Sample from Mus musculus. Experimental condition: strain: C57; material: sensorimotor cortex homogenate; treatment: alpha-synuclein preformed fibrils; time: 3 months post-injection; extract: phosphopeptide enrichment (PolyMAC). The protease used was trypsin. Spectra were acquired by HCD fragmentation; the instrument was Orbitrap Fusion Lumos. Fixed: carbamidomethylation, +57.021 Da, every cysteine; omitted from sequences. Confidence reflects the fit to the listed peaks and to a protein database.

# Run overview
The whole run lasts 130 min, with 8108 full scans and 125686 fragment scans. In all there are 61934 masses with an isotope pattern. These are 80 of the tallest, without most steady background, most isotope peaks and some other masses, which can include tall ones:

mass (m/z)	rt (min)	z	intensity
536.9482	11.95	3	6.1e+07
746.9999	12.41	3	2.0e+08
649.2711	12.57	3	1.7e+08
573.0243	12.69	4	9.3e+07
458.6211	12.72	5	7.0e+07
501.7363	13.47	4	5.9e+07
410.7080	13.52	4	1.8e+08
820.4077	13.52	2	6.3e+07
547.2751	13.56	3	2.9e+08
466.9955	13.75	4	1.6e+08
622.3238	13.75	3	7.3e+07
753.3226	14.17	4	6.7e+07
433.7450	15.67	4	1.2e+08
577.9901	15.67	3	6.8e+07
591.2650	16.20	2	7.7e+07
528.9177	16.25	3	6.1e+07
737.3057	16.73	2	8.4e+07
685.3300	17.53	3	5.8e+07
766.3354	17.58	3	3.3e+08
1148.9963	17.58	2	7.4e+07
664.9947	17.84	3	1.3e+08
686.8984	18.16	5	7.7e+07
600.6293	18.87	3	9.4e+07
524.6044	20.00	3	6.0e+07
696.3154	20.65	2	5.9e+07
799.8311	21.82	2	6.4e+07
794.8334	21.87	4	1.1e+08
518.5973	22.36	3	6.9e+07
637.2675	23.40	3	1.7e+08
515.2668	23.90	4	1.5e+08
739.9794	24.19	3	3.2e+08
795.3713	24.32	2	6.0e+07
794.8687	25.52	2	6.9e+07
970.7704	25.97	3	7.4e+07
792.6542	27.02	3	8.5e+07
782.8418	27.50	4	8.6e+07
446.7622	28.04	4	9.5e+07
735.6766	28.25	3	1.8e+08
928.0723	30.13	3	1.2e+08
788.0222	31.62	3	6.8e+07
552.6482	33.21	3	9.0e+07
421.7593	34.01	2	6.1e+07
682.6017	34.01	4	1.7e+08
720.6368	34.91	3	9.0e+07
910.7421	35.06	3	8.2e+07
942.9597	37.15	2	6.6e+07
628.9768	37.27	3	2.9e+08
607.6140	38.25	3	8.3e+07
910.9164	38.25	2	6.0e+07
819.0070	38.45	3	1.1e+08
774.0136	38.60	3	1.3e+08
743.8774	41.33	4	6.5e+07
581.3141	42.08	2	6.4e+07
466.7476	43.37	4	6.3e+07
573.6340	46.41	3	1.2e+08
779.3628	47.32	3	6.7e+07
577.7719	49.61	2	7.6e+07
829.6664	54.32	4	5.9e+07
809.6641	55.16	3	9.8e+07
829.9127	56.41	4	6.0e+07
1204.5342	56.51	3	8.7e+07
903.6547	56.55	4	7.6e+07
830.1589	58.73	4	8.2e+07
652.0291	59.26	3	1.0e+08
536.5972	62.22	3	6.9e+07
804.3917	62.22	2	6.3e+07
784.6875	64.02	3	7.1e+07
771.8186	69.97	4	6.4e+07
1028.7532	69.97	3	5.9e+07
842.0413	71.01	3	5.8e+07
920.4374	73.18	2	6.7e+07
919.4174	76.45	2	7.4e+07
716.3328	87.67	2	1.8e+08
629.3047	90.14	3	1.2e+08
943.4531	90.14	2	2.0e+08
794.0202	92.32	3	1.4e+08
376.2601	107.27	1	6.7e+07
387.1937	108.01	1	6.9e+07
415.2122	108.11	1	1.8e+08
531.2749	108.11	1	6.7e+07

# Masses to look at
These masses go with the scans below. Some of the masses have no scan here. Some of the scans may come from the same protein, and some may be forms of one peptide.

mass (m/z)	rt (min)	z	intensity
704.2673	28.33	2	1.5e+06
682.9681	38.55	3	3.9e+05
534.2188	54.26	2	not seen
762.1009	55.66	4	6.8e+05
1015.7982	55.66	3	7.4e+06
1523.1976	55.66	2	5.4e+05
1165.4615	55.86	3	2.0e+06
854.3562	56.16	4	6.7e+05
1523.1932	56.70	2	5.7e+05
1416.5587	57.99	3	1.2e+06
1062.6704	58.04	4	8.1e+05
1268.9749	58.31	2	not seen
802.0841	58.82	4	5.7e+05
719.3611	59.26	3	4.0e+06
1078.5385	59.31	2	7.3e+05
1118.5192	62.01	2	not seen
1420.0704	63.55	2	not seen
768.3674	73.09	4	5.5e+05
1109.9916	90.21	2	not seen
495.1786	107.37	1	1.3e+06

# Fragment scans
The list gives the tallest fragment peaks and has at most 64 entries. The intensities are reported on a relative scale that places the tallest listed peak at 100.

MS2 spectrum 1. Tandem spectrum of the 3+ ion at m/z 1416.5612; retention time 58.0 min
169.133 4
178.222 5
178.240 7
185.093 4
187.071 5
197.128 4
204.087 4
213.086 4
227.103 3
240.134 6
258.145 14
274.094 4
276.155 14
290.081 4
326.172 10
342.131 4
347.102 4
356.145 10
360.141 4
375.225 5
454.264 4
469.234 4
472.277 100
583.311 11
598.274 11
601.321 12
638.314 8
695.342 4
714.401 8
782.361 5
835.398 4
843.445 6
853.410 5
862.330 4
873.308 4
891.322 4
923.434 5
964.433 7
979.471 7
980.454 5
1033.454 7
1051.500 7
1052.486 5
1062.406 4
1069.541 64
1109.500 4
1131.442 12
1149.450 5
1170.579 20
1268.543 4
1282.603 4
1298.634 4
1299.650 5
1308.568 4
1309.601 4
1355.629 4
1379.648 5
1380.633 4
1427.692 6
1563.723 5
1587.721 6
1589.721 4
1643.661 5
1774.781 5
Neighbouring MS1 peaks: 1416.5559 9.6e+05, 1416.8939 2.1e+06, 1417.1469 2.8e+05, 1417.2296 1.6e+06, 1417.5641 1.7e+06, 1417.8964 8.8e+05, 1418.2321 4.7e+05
Sequence: ETEVS(+79.97)KGS(+79.97)AES(+79.97)PDEGITTTEGEGECEQTPEELEPVEK 0.15; else ETEVS(+79.97)KGSAES(+79.97)PDEGIT(+79.97)TTEGEGECEQTPEELEPVEK 0.10; else ETEVS(+79.97)KGSAES(+79.97)PDEGITTT(+79.97)EGEGECEQTPEELEPVEK 0.10; else ETEVS(+79.97)KGSAES(+79.97)PDEGITT(+79.97)TEGEGECEQTPEELEPVEK 0.10; else none of these 0.55
These differ only in where the modification sits.
Protein: Microtubule-associated protein 1B (Map1b, P14873), if the peptide is right
Annotation for the leading candidate: y2+ (276.155), y3+ (375.225), y4+ (472.277), y5+ (601.321), y6+ (714.401), y7+ (843.445), y9+ (1069.541), y10+ (1170.579), y11+ (1298.634), y12+ (1427.692), y13+ (1587.721), b3+ (360.141), y2-H2O+ (258.145), y4-H2O+ (454.264), y5-H2O+ (583.311), b2-H2O+ (213.086), b3-H2O+ (342.131), int. PV-CO (169.133), int. EG (187.071), int. PV (197.128), int. PE (227.103), int. EC (290.081), int. EPV (326.172), int. GEC (347.102), int. PEE (356.145), int. PEELE (598.274)

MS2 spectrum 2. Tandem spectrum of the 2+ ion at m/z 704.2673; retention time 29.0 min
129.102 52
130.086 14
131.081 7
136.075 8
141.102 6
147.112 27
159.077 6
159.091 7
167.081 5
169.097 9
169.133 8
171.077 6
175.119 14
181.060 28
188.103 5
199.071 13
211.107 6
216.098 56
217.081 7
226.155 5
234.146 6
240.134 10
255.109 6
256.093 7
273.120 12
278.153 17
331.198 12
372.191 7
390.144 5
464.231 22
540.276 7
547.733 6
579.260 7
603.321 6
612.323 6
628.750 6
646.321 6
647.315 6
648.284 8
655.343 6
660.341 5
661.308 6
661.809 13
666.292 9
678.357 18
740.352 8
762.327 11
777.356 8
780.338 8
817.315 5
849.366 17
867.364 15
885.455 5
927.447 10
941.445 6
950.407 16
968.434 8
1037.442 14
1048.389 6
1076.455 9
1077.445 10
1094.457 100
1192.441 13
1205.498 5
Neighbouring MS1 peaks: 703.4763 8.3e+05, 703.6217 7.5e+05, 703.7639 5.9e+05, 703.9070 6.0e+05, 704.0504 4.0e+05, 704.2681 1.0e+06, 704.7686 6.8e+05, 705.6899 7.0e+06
Sequence: SQGSTS(+79.97)NSDWMK 0.50; else SQGST(+79.97)SNSDWMK 0.35; else SQGSTSNS(+79.97)DWMK 0.10
These differ only in where the modification sits.
Protein: Microtubule-associated protein 1B (Map1b, P14873)
Annotation for the leading candidate: y1+ (147.112), y2+ (278.153), y3+ (464.231), y4+ (579.260), y5+ (666.292), y6+ (780.338), y8+ (1048.389), y10+ (1192.441), b2+ (216.098), b3+ (273.120), y1-H2O+ (129.102), y1-NH3+ (130.086), y5-H2O+ (648.284), y6-H2O+ (762.327), y7-H3PO4+ (849.366), y8-H3PO4+ (950.407), y9-H3PO4+ (1037.442), y10-H3PO4+ (1094.457), y10-H3PO4++ (547.733), b2-NH3+ (199.071), b3-H2O+ (255.109), b3-NH3+ (256.093), a2+ (188.103), imm W (159.091)

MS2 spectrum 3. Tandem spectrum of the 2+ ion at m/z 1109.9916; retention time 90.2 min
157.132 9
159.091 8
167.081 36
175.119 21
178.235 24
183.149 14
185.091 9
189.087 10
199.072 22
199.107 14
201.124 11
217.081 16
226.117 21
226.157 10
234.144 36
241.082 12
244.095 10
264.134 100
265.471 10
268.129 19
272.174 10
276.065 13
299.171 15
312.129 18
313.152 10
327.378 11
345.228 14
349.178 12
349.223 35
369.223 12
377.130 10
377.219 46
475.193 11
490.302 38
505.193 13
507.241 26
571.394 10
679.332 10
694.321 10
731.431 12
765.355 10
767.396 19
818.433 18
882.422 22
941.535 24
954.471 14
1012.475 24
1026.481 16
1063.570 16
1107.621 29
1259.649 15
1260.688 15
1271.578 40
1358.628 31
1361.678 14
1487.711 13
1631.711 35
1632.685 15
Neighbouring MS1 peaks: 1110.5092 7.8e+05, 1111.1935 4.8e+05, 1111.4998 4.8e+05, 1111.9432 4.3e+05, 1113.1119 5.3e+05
Sequence: S(+79.97)PPLLGSESPYEDFLSADSK 0.99
Protein: Microtubule-associated protein 1B (Map1b, P14873)
Annotation: y2+ (234.144), y3+ (349.178), y5+ (507.241), y7+ (767.396), y8+ (882.422), y11+ (1271.578), y12+ (1358.628), y15+ (1631.711), y19++ (1026.481), b4+ (475.193), b2-H3PO4+ (167.081), b3-H3PO4+ (264.134), b4-H3PO4+ (377.219), b5-H3PO4+ (490.302), int. SP (185.091), int. SE-CO (189.087), int. SE-H2O (199.072), int. LS (201.124), int. SE (217.081), int. PYED (505.193)

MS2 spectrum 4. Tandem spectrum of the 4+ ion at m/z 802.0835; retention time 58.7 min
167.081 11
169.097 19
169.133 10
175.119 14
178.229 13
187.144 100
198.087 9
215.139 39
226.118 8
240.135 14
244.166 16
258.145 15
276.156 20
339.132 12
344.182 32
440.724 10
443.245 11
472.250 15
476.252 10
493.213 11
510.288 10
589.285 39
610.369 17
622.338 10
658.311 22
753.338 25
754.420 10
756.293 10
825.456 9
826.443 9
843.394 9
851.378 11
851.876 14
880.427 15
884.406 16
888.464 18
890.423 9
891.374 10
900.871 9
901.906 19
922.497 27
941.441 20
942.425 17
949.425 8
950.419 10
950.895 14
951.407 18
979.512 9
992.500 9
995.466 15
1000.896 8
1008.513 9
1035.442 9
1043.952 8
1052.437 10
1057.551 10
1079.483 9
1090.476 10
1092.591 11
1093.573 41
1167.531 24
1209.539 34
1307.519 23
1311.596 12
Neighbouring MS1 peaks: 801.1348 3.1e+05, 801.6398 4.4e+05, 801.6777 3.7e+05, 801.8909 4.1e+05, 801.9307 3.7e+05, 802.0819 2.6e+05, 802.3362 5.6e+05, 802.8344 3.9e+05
Sequence: TLEVVS(+79.97)PSQSVTGSAGHT(+79.97)PYYQS(+79.97)PTDEK 0.35; else TLEVVS(+79.97)PSQSVTGS(+79.97)AGHTPYYQS(+79.97)PTDEK 0.30; else TLEVVS(+79.97)PSQSVT(+79.97)GSAGHTPYYQS(+79.97)PTDEK 0.20; else none of these 0.15
These differ only in where the modification sits.
Protein: Microtubule-associated protein 1B (Map1b, P14873)
Annotation for the leading candidate: y2+ (276.156), y5+ (589.285), y6+ (756.293), y10+ (1307.519), y27+++ (1035.442), b2+ (215.139), b3+ (344.182), b4+ (443.245), y2-H2O+ (258.145), y6-H3PO4+ (658.311), y8-H3PO4+ (949.425), y10-H3PO4+ (1209.539), y17-H3PO4++ (950.895), y19-H3PO4++ (1043.952), b10-H2O+ (1090.476), a2+ (187.144)

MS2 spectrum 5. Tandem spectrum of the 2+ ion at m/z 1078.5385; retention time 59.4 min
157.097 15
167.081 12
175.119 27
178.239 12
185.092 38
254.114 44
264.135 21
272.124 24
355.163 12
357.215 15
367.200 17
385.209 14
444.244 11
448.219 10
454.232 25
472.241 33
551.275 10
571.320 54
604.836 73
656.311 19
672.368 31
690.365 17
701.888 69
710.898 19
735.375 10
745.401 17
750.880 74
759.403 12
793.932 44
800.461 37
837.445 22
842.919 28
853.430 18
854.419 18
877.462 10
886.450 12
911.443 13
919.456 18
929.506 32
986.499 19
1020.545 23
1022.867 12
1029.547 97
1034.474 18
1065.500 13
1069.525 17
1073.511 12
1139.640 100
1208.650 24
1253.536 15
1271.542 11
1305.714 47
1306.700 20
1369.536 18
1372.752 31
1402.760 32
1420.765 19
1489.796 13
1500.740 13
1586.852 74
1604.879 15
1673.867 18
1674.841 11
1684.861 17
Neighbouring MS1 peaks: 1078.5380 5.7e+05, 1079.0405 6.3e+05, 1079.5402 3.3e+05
Sequence: SPSLSPSPPS(+79.97)PIEKTPLGER 0.99
Protein: Microtubule-associated protein 1B (Map1b, P14873)
Annotation: y1+ (175.119), y5+ (571.320), y6+ (672.368), y7+ (800.461), y8+ (929.506), y10+ (1139.640), y13+ (1500.740), y13++ (750.880), y15++ (842.919), y18++ (986.499), b2+ (185.092), b3+ (272.124), b4+ (385.209), b5+ (472.241), y11-H3PO4+ (1208.650), y11-H3PO4++ (604.836), y12-H3PO4+ (1305.714), y13-H3PO4+ (1402.760), y13-H3PO4++ (701.888), y14-H3PO4+ (1489.796), y14-H3PO4++ (745.401), y15-H3PO4+ (1586.852), y15-H3PO4++ (793.932), y16-H3PO4+ (1673.867), y16-H3PO4++ (837.445), b2-H2O+ (167.081), b3-H2O+ (254.114), b4-H2O+ (367.200), b5-H2O+ (454.232), b6-H2O+ (551.275), b8-H2O+ (735.375), b10-H3PO4+ (919.456), a2+ (157.097), a4+ (357.215), a5+ (444.244), parent-H3PO4++ (1029.547), parent-H2O++ (1069.525)

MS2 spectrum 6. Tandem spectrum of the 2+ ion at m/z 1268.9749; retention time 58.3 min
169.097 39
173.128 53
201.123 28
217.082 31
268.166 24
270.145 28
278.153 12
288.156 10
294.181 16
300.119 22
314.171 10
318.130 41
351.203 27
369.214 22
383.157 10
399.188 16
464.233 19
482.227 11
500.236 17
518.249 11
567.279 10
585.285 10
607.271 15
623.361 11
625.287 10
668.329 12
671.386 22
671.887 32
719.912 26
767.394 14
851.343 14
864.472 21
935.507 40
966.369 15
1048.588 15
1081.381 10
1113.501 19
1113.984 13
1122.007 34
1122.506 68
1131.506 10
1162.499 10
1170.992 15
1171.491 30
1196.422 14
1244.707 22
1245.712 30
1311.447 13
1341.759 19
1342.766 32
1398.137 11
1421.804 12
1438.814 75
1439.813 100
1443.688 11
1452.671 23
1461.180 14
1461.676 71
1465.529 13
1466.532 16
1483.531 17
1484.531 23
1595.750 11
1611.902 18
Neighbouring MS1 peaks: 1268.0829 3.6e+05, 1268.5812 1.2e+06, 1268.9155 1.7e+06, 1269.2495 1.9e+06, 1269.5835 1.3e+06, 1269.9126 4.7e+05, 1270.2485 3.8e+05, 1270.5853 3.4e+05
Sequence: IAELEEERS(+79.97)QGS(+79.97)TSNS(+79.97)DWMK 0.10; else IAELEEERS(+79.97)QGSTS(+79.97)NS(+79.97)DWMK 0.05; else IAELEEERS(+79.97)QGST(+79.97)SNS(+79.97)DWMK 0.05; else IAELEEERS(+79.97)QGS(+79.97)TS(+79.97)NSDWMK 0.05; else none of these 0.75
These differ only in where the modification sits.
Protein: Microtubule-associated protein 1B (Map1b, P14873), if the peptide is right
Annotation for the leading candidate: y2+ (278.153), y3+ (464.233), b3+ (314.171)

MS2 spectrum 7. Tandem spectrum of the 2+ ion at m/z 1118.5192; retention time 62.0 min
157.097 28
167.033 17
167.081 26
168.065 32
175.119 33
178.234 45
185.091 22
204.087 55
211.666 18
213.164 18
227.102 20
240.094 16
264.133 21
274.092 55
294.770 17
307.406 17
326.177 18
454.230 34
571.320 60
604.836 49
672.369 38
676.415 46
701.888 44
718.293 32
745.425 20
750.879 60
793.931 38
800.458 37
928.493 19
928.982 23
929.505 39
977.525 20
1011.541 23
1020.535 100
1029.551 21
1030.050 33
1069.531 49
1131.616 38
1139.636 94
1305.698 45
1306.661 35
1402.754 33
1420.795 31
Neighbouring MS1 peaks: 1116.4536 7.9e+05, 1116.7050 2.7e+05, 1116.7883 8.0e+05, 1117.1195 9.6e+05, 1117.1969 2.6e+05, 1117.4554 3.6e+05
Relative to scan 5, the neutral mass is about 79.96 Da heavier. The peaks in common include that scan's b2+, y1+, y5+, y6+, y7+, y8+, y10+ and y13++.
Sequence: SPSLS(+79.97)PSPPS(+79.97)PIEKTPLGER 0.60; else SPS(+79.97)LSPSPPS(+79.97)PIEKTPLGER 0.20; else S(+79.97)PSLSPSPPS(+79.97)PIEKTPLGER 0.20
These differ only in where the modification sits.
Protein: Microtubule-associated protein 1B (Map1b, P14873)
Annotation for the leading candidate: y1+ (175.119), y5+ (571.320), y6+ (672.369), y7+ (800.458), y8+ (929.505), y10+ (1139.636), y11+ (1306.661), y13++ (750.879), b2+ (185.091), y11-H3PO4++ (604.836), y12-H3PO4+ (1305.698), y13-H3PO4+ (1402.754), y13-H3PO4++ (701.888), y15-H3PO4++ (793.931), b2-H2O+ (167.081), b5-H3PO4+ (454.230), b7-H2O+ (718.293), a2+ (157.097), parent-H3PO4++ (1069.531)

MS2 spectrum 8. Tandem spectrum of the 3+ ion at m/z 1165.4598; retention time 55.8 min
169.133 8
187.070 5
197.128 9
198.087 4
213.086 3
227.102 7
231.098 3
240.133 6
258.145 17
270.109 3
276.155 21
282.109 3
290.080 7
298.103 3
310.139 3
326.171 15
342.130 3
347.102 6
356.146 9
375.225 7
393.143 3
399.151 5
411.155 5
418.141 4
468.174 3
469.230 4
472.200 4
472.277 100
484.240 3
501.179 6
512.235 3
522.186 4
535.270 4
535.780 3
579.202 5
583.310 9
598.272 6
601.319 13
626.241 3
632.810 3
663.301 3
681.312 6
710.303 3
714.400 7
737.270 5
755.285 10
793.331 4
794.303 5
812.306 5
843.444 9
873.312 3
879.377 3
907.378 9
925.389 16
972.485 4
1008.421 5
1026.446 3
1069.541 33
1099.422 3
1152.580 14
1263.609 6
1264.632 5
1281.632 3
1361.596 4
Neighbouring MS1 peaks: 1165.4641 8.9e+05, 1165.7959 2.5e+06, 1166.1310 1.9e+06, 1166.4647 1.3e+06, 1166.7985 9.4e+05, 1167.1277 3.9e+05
Sequence: GSAES(+79.97)PDEGITTTEGEGECEQT(+79.97)PEELEPVEK 0.70; else GS(+79.97)AESPDEGITTTEGEGECEQT(+79.97)PEELEPVEK 0.15; else none of these 0.15
These differ only in where the modification sits.
Protein: Microtubule-associated protein 1B (Map1b, P14873)
Annotation for the leading candidate: y2+ (276.155), y3+ (375.225), y4+ (472.277), y5+ (601.319), y6+ (714.400), y7+ (843.444), y8+ (972.485), y9+ (1069.541), y9++ (535.270), y2-H2O+ (258.145), y5-H2O+ (583.310), y10-H3PO4+ (1152.580), y11-NH3+ (1361.596), b3-H2O+ (198.087), b7-H3PO4+ (626.241), b8-H3PO4+ (755.285), b9-H3PO4+ (812.306), b10-H3PO4+ (925.389), b11-H3PO4+ (1026.446), int. PV-CO (169.133), int. EG (187.070), int. PV (197.128), int. PD (213.086), int. PE (227.102), int. TE (231.098), int. EC (290.080), int. EPV (326.171), int. PDE (342.130), int. GEC (347.102), int. PEE (356.146), int. PDEG (399.151), int. CEQ (418.141), int. PEEL (469.230), int. PDEGI (512.235), int. PEELE (598.272)

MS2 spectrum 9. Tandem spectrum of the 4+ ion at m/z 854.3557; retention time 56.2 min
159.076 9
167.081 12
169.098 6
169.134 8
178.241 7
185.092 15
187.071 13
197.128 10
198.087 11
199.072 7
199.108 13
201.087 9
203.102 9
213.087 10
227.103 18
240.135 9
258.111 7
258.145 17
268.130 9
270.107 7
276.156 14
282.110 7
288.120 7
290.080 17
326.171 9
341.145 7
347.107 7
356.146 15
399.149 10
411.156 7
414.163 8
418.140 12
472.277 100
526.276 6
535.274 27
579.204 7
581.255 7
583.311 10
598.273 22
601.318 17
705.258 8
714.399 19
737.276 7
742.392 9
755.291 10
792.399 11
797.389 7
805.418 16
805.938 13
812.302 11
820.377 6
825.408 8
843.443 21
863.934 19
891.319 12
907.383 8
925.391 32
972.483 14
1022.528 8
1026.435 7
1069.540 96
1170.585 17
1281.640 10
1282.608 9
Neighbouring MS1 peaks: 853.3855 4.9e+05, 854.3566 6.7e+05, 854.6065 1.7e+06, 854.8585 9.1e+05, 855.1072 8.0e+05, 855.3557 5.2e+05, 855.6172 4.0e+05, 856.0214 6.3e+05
Sequence: GSAES(+79.97)PDEGITTTEGEGECEQTPEELEPVEK 0.75; else GS(+79.97)AESPDEGITTTEGEGECEQTPEELEPVEK 0.10; else none of these 0.15
These differ only in where the modification sits.
Protein: Microtubule-associated protein 1B (Map1b, P14873)
Annotation for the leading candidate: y2+ (276.156), y4+ (472.277), y5+ (601.318), y6+ (714.399), y7+ (843.443), y8+ (972.483), y9+ (1069.540), y9++ (535.274), y10+ (1170.585), y2-H2O+ (258.145), y5-H2O+ (583.311), y9-H2O++ (526.276), b3-H2O+ (198.087), b5-H3PO4+ (414.163), b8-H3PO4+ (755.291), b9-H3PO4+ (812.302), b10-H3PO4+ (925.391), b11-H3PO4+ (1026.435), int. SA (159.076), int. PV-CO (169.134), int. PD-CO (185.092), int. EG (187.071), int. PV (197.128), int. TP (199.108), int. AE (201.087), int. TT (203.102), int. PD (213.087), int. PE (227.103), int. SAE-H2O (270.107), int. SAE (288.120), int. EC (290.080), int. EPV (326.171), int. PEE (356.146), int. PDEG (399.149), int. CEQ (418.140), int. PEELE (598.273)

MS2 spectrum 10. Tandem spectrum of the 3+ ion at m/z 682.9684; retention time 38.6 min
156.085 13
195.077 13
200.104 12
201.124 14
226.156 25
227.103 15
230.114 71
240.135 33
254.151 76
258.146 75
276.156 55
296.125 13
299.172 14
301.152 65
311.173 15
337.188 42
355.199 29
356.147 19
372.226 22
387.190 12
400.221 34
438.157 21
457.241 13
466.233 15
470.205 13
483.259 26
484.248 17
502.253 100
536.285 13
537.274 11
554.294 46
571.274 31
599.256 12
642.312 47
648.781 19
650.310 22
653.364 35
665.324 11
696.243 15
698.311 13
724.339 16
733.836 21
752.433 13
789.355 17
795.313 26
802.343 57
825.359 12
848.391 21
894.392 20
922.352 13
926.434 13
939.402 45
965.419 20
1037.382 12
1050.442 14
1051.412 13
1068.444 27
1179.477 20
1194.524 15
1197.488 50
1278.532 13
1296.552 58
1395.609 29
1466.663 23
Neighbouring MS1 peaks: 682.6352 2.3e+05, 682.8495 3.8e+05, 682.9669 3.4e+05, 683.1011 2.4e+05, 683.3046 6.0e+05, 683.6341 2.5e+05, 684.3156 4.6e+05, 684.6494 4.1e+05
Sequence: PGVTQAVVEEHCAS(+79.97)PEEK 0.99
Protein: Microtubule-associated protein 1B (Map1b, P14873)
Annotation: y2+ (276.156), y4+ (502.253), y8+ (1037.382), b3+ (254.151), b4+ (355.199), b5+ (483.259), b6+ (554.294), b7+ (653.364), b8+ (752.433), y2-H2O+ (258.146), y3-H2O+ (387.190), y5-H3PO4+ (571.274), y6-H3PO4+ (642.312), y7-H3PO4+ (802.343), y8-H3PO4+ (939.402), y8-H3PO4++ (470.205), y9-H3PO4+ (1068.444), y10-H3PO4+ (1197.488), y11-H3PO4+ (1296.552), y11-H3PO4++ (648.781), y12-H3PO4++ (698.311), y13-H3PO4+ (1466.663), y13-H3PO4++ (733.836), y15-H3PO4++ (848.391), y17-H3PO4++ (926.434), b4-H2O+ (337.188), b5-NH3+ (466.233), b6-H2O+ (536.285), b6-NH3+ (537.274), b14-H3PO4++ (724.339), a3+ (226.156), parent-H3PO4+++ (650.310), int. QA (200.104), int. VT (201.124), int. PE (227.103), int. TQ (230.114), int. QAV (299.172), int. TQA (301.152), int. PEE (356.147), int. VTQA (400.221)

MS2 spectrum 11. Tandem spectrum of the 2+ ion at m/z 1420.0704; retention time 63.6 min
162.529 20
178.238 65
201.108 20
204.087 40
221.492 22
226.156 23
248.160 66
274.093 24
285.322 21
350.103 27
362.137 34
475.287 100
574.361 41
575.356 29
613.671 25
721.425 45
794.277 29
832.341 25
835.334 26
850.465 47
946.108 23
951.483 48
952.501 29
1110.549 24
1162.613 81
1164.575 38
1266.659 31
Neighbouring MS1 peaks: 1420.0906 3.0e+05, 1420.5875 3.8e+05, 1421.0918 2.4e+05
Sequence: DVM(+15.99)SDETNNEETES(+79.97)PSQEFVNITK 0.75; else DVM(+15.99)SDETNNEET(+79.97)ESPSQEFVNITK 0.10; else none of these 0.15
These differ only in where the modification sits.
Protein: Microtubule-associated protein 1B (Map1b, P14873)
Annotation for the leading candidate: y2+ (248.160), y4+ (475.287), y5+ (574.361), y6+ (721.425), y7+ (850.465), y10+ (1162.613), b3+ (362.137), b7+ (794.277), int. M(+15.99)SD (350.103)

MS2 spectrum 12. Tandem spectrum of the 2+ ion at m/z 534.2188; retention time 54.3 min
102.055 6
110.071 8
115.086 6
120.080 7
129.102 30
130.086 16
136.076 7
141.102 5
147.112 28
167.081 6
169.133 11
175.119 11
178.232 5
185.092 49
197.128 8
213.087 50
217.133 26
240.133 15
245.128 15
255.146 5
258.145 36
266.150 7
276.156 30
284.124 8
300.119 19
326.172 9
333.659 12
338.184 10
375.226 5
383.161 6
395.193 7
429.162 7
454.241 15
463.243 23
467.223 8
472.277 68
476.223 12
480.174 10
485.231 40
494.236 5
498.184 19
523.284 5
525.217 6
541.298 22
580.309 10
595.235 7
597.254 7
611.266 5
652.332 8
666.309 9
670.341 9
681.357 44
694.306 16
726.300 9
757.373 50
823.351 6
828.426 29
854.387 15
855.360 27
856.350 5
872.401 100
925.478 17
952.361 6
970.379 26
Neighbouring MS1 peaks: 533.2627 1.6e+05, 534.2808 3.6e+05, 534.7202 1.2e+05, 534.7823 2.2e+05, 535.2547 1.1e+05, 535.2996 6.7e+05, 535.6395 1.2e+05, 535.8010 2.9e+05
Sequence: PDSES(+79.97)PVEK 0.99
Protein: Microtubule-associated protein 1B (Map1b, P14873)
Annotation: y1+ (147.112), y2+ (276.156), y3+ (375.226), y4+ (472.277), y7+ (855.360), y8+ (970.379), b2+ (213.087), b3+ (300.119), b4+ (429.162), y1-H2O+ (129.102), y1-NH3+ (130.086), y2-H2O+ (258.145), y5-H3PO4+ (541.298), y6-H3PO4+ (670.341), y7-H3PO4+ (757.373), y8-H3PO4+ (872.401), y8-H2O+ (952.361), b5-H3PO4+ (498.184), b6-H3PO4+ (595.235), b7-H3PO4+ (694.306), b8-H3PO4+ (823.351), a2+ (185.092), parent-H3PO4++ (485.231), parent-H2O++ (525.217), int. PV-CO (169.133), int. PV (197.128), int. PVE (326.172), imm E (102.055)

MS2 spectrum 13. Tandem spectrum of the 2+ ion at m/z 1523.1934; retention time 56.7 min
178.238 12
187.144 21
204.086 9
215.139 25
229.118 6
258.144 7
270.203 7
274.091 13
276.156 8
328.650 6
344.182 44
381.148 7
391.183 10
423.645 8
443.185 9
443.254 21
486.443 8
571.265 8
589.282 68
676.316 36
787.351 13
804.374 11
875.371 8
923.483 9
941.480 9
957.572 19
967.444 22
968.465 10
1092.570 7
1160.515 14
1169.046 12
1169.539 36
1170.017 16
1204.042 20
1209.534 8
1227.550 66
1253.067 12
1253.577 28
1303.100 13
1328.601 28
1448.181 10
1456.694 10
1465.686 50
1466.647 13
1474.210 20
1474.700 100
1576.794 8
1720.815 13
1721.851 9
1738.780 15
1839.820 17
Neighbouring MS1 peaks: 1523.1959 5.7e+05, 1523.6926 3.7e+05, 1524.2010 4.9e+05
Sequence: TLEVVS(+79.97)PSQSVTGSAGHTPYYQSPTDEK 0.55; else TLEVVSPSQSVTGS(+79.97)AGHTPYYQSPTDEK 0.15; else TLEVVSPSQS(+79.97)VTGSAGHTPYYQSPTDEK 0.10; else TLEVVSPSQSVT(+79.97)GSAGHTPYYQSPTDEK 0.05
These differ only in where the modification sits.
Protein: Microtubule-associated protein 1B (Map1b, P14873)
Annotation for the leading candidate: y2+ (276.156), y3+ (391.183), y5+ (589.282), y6+ (676.316), y7+ (804.374), y8+ (967.444), y10+ (1227.550), y11+ (1328.601), y22++ (1169.046), b2+ (215.139), b3+ (344.182), b4+ (443.254), y2-H2O+ (258.144), y7-NH3+ (787.351), y10-H2O+ (1209.534), y22-NH3++ (1160.515), b9-H3PO4+ (923.483), a2+ (187.144), parent-H3PO4++ (1474.210), int. EV (229.118)

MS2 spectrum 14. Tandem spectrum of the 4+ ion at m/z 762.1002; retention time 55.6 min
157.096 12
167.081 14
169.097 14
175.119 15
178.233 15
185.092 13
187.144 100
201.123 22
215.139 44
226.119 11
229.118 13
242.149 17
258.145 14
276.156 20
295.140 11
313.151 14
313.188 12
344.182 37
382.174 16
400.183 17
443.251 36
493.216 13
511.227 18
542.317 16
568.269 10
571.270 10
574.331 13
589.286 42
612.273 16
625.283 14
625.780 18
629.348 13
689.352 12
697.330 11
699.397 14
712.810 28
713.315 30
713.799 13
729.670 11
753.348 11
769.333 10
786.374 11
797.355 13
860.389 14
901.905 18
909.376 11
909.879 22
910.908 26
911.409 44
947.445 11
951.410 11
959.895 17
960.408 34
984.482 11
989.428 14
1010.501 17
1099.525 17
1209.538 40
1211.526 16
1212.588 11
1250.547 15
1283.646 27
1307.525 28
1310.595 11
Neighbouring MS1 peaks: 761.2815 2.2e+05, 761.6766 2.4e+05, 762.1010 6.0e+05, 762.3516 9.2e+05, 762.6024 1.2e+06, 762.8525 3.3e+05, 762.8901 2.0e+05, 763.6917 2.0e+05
Sequence: TLEVVSPSQSVTGSAGHTPYYQS(+79.97)PTDEK 0.90
Protein: Microtubule-associated protein 1B (Map1b, P14873)
Annotation: y2+ (276.156), y5+ (589.286), y5++ (295.140), y10+ (1307.525), y16++ (909.376), y17++ (959.895), b2+ (215.139), b3+ (344.182), b4+ (443.251), b5+ (542.317), b6+ (629.348), y2-H2O+ (258.145), y5-H2O+ (571.270), y7-H3PO4+ (786.374), y10-H3PO4+ (1209.538), y11-H3PO4+ (1310.595), y16-H3PO4++ (860.389), y17-H3PO4++ (910.908), b10-H2O+ (1010.501), a2+ (187.144), int. SP-CO (157.096), int. SP-H2O (167.081), int. SP (185.092), int. VT (201.123), int. EV (229.118), int. PSQ (313.151), int. SPSQ (400.183), y16++ 13C (909.879), y17-H3PO4++ 13C (911.409)

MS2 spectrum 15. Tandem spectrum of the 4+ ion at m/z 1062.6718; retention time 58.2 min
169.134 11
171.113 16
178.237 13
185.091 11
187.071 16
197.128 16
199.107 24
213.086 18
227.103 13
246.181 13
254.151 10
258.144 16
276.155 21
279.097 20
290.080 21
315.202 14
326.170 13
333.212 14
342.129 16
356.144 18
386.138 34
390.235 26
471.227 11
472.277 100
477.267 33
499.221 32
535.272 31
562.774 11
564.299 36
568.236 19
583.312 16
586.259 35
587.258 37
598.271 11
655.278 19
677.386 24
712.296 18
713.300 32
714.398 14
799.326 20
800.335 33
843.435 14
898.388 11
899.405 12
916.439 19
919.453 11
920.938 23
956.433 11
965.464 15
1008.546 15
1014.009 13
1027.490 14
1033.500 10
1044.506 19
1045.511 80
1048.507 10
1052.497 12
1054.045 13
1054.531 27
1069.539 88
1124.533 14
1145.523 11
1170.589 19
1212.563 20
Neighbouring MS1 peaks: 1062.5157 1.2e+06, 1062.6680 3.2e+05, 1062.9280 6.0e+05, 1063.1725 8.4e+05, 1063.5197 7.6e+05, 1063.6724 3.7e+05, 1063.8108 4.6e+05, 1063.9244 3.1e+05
Sequence: unidentified

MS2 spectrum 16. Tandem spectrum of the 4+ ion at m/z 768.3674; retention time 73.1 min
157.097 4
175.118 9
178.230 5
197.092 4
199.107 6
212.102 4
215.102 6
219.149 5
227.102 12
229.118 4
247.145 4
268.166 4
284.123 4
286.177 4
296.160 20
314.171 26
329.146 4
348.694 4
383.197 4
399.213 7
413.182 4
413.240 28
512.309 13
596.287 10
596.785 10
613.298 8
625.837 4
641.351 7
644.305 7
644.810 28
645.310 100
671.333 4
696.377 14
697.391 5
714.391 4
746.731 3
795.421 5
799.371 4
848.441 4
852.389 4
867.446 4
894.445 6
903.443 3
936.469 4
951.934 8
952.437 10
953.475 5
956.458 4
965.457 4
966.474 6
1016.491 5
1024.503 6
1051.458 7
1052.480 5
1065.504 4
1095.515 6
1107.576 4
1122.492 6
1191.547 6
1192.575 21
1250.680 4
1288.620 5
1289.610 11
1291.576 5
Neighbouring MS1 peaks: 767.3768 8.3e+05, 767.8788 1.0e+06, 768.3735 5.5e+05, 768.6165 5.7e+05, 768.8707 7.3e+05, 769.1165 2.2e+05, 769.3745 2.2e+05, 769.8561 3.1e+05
Sequence: (+42.01)-ATVVVEATEPEPSGSIGNPAASTS(+79.97)PSLSHR 0.70; else (+42.01)-ATVVVEATEPEPSGSIGNPAAS(+79.97)TSPSLSHR 0.15; else (+42.01)-ATVVVEATEPEPSGSIGNPAAST(+79.97)SPSLSHR 0.05
These differ only in where the modification sits.
Protein: Microtubule-associated protein 1B (Map1b, P14873)
Annotation for the leading candidate: y1+ (175.118), y3+ (399.213), y6+ (696.377), y6++ (348.694), y9+ (1051.458), y10+ (1122.492), y19++ (951.934), b2+ (215.102), b3+ (314.171), b4+ (413.240), b5+ (512.309), b6+ (641.351), y9-H3PO4+ (953.475), b2-H2O+ (197.092), b3-H2O+ (296.160), b8-H2O+ (795.421), a3+ (286.177), int. PSGS (329.146), y19++ 13C (952.437)

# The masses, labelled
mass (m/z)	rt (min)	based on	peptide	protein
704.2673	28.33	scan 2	SQGSTS(+79.97)NSDWMK (site uncertain)	Map1b
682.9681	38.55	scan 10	PGVTQAVVEEHCAS(+79.97)PEEK	Map1b
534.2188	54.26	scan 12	PDSES(+79.97)PVEK	Map1b
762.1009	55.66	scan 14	TLEVVSPSQSVTGSAGHTPYYQS(+79.97)PTDEK	Map1b
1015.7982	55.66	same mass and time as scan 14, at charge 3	TLEVVSPSQSVTGSAGHTPYYQS(+79.97)PTDEK	Map1b
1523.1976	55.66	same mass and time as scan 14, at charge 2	TLEVVSPSQSVTGSAGHTPYYQS(+79.97)PTDEK	Map1b
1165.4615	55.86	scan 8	GSAES(+79.97)PDEGITTTEGEGECEQT(+79.97)PEELEPVEK (site uncertain)	Map1b
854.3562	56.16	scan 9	GSAES(+79.97)PDEGITTTEGEGECEQTPEELEPVEK (site uncertain)	Map1b
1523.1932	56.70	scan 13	TLEVVS(+79.97)PSQSVTGSAGHTPYYQSPTDEK (site uncertain)	Map1b
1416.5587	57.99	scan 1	ETEVS(+79.97)KGS(+79.97)AES(+79.97)PDEGITTTEGEGECEQTPEELEPVEK (only a guess)	Map1b, if the peptide is right
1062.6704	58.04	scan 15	not assigned	-
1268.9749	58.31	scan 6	IAELEEERS(+79.97)QGS(+79.97)TSNS(+79.97)DWMK (only a guess)	Map1b, if the peptide is right
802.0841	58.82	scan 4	TLEVVS(+79.97)PSQSVTGSAGHT(+79.97)PYYQS(+79.97)PTDEK (site uncertain)	Map1b
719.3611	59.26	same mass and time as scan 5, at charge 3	SPSLSPSPPS(+79.97)PIEKTPLGER	Map1b
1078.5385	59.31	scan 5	SPSLSPSPPS(+79.97)PIEKTPLGER	Map1b
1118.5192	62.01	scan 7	SPSLS(+79.97)PSPPS(+79.97)PIEKTPLGER (site uncertain)	Map1b
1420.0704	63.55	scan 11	DVM(+15.99)SDETNNEETES(+79.97)PSQEFVNITK (site uncertain)	Map1b
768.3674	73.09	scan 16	(+42.01)-ATVVVEATEPEPSGSIGNPAASTS(+79.97)PSLSHR (site uncertain)	Map1b
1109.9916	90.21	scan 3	S(+79.97)PPLLGSESPYEDFLSADSK	Map1b
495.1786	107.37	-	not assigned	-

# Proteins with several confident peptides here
- Scans 2, 3, 4, 5, 7, 8, 9, 10, 11, 12, 13, 14 and 16: 9 peptides of Microtubule-associated protein 1B (Map1b, P14873). These scans cover residues 2-31, 336-347, 884-914, 1138-1161, 1251-1270, 1294-1339, 1380-1388 and 1395-1414 of its 2464 residues. Scans 1 and 6 may belong here too.